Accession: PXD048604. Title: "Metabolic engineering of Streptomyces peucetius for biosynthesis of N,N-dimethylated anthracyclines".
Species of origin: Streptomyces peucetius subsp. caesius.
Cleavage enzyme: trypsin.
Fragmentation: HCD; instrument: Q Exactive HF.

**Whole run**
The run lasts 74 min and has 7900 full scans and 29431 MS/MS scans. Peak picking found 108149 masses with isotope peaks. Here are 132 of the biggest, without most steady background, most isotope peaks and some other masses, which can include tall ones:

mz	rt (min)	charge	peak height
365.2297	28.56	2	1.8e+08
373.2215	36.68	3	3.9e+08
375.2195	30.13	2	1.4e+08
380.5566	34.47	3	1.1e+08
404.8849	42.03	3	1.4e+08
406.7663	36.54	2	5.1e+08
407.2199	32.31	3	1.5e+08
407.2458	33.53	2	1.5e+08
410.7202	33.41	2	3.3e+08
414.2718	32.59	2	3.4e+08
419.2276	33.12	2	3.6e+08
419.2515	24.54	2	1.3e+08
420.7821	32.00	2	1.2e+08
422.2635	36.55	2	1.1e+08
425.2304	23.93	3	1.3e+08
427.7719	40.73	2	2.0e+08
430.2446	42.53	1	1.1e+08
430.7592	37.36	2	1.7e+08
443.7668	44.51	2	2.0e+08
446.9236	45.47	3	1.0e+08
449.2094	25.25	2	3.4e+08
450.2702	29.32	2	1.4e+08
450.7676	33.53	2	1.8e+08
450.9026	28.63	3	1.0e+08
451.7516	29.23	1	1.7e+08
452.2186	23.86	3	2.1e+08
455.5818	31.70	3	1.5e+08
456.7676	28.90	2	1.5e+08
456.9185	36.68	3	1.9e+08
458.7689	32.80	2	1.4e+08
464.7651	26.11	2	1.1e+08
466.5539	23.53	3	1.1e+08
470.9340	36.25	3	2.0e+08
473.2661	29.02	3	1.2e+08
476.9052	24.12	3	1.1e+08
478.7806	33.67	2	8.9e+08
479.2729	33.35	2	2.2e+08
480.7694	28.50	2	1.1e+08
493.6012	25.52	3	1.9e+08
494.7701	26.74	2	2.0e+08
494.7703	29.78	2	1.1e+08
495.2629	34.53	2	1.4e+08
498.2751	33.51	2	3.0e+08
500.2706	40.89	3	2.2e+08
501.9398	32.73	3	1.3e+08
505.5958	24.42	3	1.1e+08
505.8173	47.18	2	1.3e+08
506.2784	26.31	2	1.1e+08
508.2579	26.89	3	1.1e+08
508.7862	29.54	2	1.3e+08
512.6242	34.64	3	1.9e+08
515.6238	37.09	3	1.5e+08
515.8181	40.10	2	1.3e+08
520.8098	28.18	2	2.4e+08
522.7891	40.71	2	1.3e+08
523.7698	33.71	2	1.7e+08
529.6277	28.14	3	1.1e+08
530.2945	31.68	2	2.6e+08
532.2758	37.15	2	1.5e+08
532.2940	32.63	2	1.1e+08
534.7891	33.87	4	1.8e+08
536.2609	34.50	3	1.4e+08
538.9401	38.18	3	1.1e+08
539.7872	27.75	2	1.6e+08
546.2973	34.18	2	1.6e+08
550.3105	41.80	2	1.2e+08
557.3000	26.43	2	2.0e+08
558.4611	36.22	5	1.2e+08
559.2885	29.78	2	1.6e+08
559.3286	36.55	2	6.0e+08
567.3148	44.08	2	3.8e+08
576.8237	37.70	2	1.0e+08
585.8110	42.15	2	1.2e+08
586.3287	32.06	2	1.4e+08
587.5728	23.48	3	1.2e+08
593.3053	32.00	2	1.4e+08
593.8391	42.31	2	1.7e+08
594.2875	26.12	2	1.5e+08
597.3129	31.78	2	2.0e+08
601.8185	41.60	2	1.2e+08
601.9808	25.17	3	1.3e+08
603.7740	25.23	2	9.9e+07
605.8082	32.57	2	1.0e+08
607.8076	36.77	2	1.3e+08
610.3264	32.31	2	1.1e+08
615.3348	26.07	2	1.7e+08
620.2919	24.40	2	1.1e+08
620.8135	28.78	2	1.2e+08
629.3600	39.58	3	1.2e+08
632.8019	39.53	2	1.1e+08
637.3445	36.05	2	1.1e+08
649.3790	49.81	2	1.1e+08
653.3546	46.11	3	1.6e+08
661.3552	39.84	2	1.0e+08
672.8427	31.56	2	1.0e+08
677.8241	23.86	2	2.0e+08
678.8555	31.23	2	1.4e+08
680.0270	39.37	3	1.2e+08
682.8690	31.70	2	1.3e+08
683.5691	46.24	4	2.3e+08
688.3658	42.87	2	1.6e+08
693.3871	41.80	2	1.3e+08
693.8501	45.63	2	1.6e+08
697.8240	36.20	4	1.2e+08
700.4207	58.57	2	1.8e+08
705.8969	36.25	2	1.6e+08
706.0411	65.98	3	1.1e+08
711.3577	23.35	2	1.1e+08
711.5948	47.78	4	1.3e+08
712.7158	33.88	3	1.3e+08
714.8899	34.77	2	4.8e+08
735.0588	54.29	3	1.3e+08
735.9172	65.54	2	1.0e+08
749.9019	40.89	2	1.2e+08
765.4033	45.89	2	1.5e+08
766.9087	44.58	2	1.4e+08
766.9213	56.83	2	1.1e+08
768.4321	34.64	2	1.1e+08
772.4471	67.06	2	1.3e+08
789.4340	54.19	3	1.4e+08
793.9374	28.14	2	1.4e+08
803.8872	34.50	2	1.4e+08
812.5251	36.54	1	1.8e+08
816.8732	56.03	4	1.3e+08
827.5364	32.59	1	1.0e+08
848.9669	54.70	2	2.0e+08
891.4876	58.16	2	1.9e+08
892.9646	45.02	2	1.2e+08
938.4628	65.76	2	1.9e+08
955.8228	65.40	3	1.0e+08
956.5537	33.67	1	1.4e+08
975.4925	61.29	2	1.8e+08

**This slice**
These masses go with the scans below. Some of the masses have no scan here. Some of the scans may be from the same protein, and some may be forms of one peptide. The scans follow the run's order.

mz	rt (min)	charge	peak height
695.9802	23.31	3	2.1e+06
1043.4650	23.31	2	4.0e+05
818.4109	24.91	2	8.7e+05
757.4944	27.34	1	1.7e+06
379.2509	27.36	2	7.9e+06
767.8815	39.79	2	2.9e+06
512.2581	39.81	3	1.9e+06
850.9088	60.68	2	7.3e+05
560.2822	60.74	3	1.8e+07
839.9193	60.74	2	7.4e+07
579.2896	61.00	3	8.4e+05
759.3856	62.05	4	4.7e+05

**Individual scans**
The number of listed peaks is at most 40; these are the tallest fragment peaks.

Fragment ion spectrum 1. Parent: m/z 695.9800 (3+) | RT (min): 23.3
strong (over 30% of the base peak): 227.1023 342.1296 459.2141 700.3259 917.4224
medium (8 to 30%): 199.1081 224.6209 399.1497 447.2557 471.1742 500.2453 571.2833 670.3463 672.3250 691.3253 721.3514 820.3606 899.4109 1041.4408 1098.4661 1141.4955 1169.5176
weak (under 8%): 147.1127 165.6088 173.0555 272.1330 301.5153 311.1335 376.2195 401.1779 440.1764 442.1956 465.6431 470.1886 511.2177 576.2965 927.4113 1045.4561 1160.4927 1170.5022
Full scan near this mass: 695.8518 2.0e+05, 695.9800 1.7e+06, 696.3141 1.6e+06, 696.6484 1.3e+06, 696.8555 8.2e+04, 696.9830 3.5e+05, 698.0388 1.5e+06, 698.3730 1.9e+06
Shortlist:
#1 RDEVAEPEDGAPEDEAGTAK, 99%
Assignments: {"b6": 700.3259, "y9": 917.4224, "y9^2+": 459.2141, "internal-PED": 342.1296, "internal-EP": 227.1023, "b5": 571.2833, "y7": 691.3253, "b11": 1169.5176, "b10": 1098.4661, "internal-EP-28": 199.1081, "internal-PEDG": 399.1497, "b4": 500.2453, "y8": 820.3606, "b9": 1041.4408, "y5": 447.2557, "y9-18": 899.4109, "internal-EPED": 471.1742, "y6": 576.2965, "y1": 147.1127, "y4": 376.2195, "y12": 1160.4927, "b3": 401.1779, "b2": 272.1330, "internal-PEDGA": 470.1886, "internal-DG": 173.0555}

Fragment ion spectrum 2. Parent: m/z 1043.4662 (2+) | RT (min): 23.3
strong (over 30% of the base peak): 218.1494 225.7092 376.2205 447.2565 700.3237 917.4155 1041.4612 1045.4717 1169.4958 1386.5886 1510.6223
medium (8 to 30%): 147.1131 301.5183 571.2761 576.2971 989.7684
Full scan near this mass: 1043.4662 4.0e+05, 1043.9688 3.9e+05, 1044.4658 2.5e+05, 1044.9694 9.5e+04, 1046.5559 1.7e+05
Same neutral mass as scan 1, at another charge and at about the same time. Shared peaks include that scan's b6, b9, b11, y1, y4, y5, y6 and y9.
Shortlist:
#1 RDEVAEPEDGAPEDEAGTAK, 90%
Assignments: {"b6": 700.3237, "b9": 1041.4612, "b11": 1169.4958, "y9": 917.4155, "y11": 1045.4717, "y5": 447.2565, "y4": 376.2205, "y14": 1386.5886, "b14": 1510.6223, "y2": 218.1494, "y1": 147.1131, "y6": 576.2971, "b5": 571.2761}

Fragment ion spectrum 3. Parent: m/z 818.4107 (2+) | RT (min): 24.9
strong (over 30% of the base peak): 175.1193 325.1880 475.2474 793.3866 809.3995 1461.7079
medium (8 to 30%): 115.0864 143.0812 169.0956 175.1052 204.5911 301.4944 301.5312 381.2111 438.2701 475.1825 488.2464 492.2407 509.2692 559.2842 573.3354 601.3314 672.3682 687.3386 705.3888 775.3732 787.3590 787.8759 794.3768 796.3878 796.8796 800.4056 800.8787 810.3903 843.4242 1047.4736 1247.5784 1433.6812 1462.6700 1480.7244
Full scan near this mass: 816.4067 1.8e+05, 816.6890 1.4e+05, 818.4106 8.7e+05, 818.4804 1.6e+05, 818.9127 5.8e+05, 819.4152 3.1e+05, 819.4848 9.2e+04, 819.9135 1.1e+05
Shortlist:
#1 AAAGTSLDRPGTAYER, 75%
Assignments: {"y1": 175.1193, "y8^2+": 475.2474, "parent-18^2+": 809.3995, "y7": 793.3866, "b15": 1461.7079, "b9": 843.4242, "y9-17": 1047.4736, "b2": 143.0812, "y11-17": 1247.5784, "y7-18": 775.3732, "a2": 115.0864, "b8": 687.3386}

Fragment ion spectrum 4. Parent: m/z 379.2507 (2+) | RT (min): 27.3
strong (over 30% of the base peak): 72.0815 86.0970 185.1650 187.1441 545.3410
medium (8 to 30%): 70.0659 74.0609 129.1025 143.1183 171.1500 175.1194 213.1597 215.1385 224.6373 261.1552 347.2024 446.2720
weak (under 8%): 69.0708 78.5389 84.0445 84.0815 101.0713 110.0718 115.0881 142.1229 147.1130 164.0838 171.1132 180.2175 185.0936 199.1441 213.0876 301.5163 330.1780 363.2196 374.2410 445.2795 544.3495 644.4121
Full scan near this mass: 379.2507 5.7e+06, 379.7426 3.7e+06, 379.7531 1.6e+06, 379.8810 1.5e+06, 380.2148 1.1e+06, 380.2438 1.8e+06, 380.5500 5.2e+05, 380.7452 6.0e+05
Shortlist:
#1 IVVVTAR, 98%
Assignments: {"imm L/I": 86.0970, "a2": 185.1650, "y5": 545.3410, "imm V": 72.0815, "b2": 213.1597, "y1": 175.1194, "y4": 446.2720, "internal-VV-28": 171.1500, "y3": 347.2024, "imm T": 74.0609, "internal-VV": 199.1441, "y6": 644.4121, "y3-17": 330.1780}

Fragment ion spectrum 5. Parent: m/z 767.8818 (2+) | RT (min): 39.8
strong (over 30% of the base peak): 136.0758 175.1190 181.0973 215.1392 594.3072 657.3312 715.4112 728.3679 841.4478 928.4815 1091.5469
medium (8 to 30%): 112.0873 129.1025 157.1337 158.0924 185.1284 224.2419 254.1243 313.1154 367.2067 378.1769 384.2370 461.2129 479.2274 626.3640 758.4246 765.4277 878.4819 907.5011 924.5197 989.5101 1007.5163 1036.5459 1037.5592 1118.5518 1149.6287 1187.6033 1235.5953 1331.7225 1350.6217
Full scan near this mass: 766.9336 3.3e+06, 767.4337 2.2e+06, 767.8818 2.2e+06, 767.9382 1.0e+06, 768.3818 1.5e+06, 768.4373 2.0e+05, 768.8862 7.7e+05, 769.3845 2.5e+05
Shortlist:
#1 ALDGSYSLAPVGGGDR, 99%
Assignments: {"y7": 657.3312, "y1": 175.1190, "y8": 728.3679, "y10": 928.4815, "imm Y": 136.0758, "y9": 841.4478, "y11": 1091.5469, "a2": 157.1337, "b2": 185.1284, "y1-17": 158.0924, "y13": 1235.5953, "y5": 461.2129, "y14": 1350.6217, "imm R-17": 112.0873}
Probable co-eluting peptide: INRLEAAGVITGYR, charge 2, m/z 766.93; its peaks: b3 384.2370, b5 626.3640, y7 765.4277, y9 907.5011, b9 924.5197, y10 1036.5459, y11 1149.6287

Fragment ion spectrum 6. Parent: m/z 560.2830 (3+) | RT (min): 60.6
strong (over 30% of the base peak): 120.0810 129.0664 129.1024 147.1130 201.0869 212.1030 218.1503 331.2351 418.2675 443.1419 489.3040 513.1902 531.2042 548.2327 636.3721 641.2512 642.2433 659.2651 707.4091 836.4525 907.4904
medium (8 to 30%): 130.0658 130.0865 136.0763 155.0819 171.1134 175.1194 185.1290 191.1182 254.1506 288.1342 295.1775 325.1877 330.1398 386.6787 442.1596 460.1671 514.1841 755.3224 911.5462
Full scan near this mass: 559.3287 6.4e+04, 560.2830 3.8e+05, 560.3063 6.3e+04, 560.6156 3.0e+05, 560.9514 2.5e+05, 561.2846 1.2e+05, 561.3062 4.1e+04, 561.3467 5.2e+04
Shortlist:
#1 QTDDAQLAEAFASLAK, 99%
Assignments: {"imm F": 120.0810, "y8": 836.4525, "b6": 659.2651, "y6": 636.3721, "y7": 707.4091, "b6-18": 641.2512, "b2-18": 212.1030, "y4": 418.2675, "y1-18": 129.1024, "b4-17": 443.1419, "y5": 489.3040, "b5": 531.2042, "y2": 218.1503, "y9": 907.4904, "internal-AE": 201.0869, "b5-18": 513.1902, "b6-17": 642.2433, "y1": 147.1130, "y3": 331.2351, "b5-17": 514.1841, "b4": 460.1671, "internal-LA": 185.1290, "b7-17": 755.3224, "y1-17": 130.0865, "b4-18": 442.1596}

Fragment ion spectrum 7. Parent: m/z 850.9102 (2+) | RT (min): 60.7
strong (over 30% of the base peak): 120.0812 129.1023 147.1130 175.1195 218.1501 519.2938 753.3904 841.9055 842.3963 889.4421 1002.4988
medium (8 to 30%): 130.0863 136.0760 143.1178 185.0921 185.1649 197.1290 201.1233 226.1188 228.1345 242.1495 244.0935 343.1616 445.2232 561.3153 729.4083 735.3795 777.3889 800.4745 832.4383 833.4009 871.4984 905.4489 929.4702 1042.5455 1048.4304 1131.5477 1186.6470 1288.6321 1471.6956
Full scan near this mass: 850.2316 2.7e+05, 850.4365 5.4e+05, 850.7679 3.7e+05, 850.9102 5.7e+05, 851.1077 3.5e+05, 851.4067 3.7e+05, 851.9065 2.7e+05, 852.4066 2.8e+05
Shortlist:
#1 QTDDAQLAEAFASLAK plus a sodium ion in place of a proton (+21.982 Da), site not determined, 40%
Assignments: {"y1-18": 129.1023, "parent-17^2+": 842.3963, "imm F": 120.0812, "parent-18^2+": 841.9055, "y1": 147.1130, "y2": 218.1501, "y1-17": 130.0863, "y2-17": 201.1233, "y9": 929.4702, "y10": 1042.5455, "y14": 1471.6956}

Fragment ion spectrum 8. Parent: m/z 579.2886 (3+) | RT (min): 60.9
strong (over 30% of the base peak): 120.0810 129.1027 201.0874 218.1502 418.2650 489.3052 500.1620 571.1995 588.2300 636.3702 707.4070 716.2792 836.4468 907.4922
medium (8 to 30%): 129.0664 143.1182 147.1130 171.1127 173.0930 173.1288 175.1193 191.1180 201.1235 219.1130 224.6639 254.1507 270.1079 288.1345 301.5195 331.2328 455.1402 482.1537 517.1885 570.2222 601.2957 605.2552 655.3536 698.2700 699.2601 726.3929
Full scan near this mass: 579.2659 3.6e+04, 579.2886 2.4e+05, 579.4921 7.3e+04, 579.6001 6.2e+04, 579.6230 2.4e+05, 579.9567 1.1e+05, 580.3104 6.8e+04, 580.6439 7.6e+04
Shortlist:
#1 (cam)-QTDDAQLAEAFASLAK, 45%
#2 QTDD(cam)AQLAEAFASLAK, 15%
#3 QTD(cam)DAQLAEAFASLAK, 15%
Too few site-determining ions to place the modification firmly.
Assignments (best match): {"imm F": 120.0810, "b4-17": 500.1620, "y8": 836.4468, "y5": 489.3052, "y7": 707.4070, "y6": 636.3702, "internal-AE": 201.0874, "b5-17": 571.1995, "y9": 907.4922, "y1-18": 129.1027, "y4": 418.2650, "b6": 716.2792, "b5": 588.2300, "y2": 218.1502, "y1": 147.1130, "b6-18": 698.2700, "b2-17": 270.1079, "internal-AF": 219.1130, "y3": 331.2328, "b5-18": 570.2222, "internal-AE-28": 173.0930, "y2-17": 201.1235, "b6-17": 699.2601, "b4": 517.1885, "internal-AF-28": 191.1180}

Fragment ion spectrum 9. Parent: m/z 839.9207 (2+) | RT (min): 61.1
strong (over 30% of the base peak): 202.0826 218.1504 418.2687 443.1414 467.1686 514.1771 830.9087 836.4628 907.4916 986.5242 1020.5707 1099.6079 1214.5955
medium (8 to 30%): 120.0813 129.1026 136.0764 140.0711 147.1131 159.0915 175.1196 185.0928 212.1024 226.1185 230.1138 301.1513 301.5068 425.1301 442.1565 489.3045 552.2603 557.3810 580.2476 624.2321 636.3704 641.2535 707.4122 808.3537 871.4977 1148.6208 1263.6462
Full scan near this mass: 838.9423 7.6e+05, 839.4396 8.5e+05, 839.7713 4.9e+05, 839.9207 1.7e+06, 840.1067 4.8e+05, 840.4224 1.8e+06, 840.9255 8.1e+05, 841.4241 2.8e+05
The same neutral mass as scan 6, at another charge and at about the same time. Recurring here: scan 6's y1, y2, y4, y5, y6, y7, y8 and y9.
Shortlist:
#1 QTDDAQLAEAFASLAK, 99%
Assignments: {"b4-17": 443.1414, "y9": 907.4916, "y10": 1020.5707, "b5-17": 514.1771, "y8": 836.4628, "y4": 418.2687, "y2": 218.1504, "parent-18^2+": 830.9087, "y7": 707.4122, "y1": 147.1131, "y5": 489.3045, "y1-18": 129.1026, "b4-18": 442.1565, "y11": 1148.6208, "y6": 636.3704, "b2": 230.1138, "imm F": 120.0813, "b2-18": 212.1024, "b6-18": 641.2535}

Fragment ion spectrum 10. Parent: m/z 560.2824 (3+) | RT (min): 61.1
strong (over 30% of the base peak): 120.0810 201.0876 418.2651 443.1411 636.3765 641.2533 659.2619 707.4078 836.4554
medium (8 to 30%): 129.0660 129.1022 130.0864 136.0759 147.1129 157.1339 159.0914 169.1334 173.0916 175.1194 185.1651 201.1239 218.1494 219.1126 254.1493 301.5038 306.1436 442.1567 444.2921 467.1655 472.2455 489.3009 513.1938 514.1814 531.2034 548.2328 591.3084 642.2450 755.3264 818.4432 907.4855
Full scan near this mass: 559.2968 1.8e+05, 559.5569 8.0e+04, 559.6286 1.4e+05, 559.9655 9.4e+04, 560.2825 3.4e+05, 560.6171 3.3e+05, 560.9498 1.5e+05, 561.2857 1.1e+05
The same neutral mass as scan 9, in a different charge state and at about the same time. The peaks in common include scan 9's y1, y2, y4, y5, y6, y7, y8 and y9.
Shortlist:
#1 QTDDAQLAEAFASLAK, 99%
Assignments: {"imm F": 120.0810, "y8": 836.4554, "y6": 636.3765, "y7": 707.4078, "b6": 659.2619, "b6-18": 641.2533, "y4": 418.2651, "b4-17": 443.1411, "internal-AE": 201.0876, "y2": 218.1494, "y1": 147.1129, "y5": 489.3009, "y9": 907.4855, "b5": 531.2034, "y1-18": 129.1022, "internal-AE-28": 173.0916, "b5-18": 513.1938, "b4-18": 442.1567, "internal-AF": 219.1126, "b5-17": 514.1814, "y1-17": 130.0864, "y2-17": 201.1239, "internal-FAS": 306.1436, "b7-17": 755.3264, "y8-18": 818.4432}

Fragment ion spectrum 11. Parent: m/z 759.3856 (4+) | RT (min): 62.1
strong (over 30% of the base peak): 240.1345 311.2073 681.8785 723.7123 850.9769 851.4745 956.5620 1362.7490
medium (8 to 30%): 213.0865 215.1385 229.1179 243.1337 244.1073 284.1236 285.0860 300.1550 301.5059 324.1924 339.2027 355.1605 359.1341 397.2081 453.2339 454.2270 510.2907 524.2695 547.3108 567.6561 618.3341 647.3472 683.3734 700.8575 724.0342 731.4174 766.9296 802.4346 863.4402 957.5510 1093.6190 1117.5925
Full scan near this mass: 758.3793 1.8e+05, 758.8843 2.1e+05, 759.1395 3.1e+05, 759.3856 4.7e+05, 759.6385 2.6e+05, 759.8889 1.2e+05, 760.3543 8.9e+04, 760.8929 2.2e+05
Shortlist:
#1 ELVEAMETAGWDPAAVPTAHGEQVAAILR as its M+2 isotope, 90%
Assignments: {"y13^2+": 681.8785, "y13": 1362.7490, "internal-PAA": 240.1345, "y17^2+ 13C": 851.4745, "y9": 956.5620, "y17^2+": 850.9769, "internal-DPA": 284.1236, "y14^2+": 731.4174, "b2": 243.1337, "y10^2+": 547.3108, "internal-PAAV": 339.2027, "y10": 1093.6190, "a2": 215.1385, "internal-DPAA": 355.1605, "y15^2+": 766.9296, "b5-18": 524.2695, "internal-VE": 229.1179, "b4-18": 453.2339, "y17^3+": 567.6561, "internal-DP": 213.0865, "internal-GW": 244.1073, "b3-18": 324.1924, "internal-VEA": 300.1550, "internal-GWD": 359.1341}

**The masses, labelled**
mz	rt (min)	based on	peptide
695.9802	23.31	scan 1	RDEVAEPEDGAPEDEAGTAK
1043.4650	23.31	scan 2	RDEVAEPEDGAPEDEAGTAK
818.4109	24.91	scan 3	AAAGTSLDRPGTAYER (uncertain)
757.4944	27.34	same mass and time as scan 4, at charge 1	IVVVTAR
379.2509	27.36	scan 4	IVVVTAR
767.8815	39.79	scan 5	ALDGSYSLAPVGGGDR
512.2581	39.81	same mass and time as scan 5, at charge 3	ALDGSYSLAPVGGGDR
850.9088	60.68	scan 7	QTDDAQLAEAFASLAK plus a sodium ion in place of a proton (+21.982 Da), site not determined (only a guess)
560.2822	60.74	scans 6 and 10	QTDDAQLAEAFASLAK
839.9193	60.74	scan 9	QTDDAQLAEAFASLAK
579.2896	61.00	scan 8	(cam)-QTDDAQLAEAFASLAK (only a guess)
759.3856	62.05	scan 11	ELVEAMETAGWDPAAVPTAHGEQVAAILR as its M+2 isotope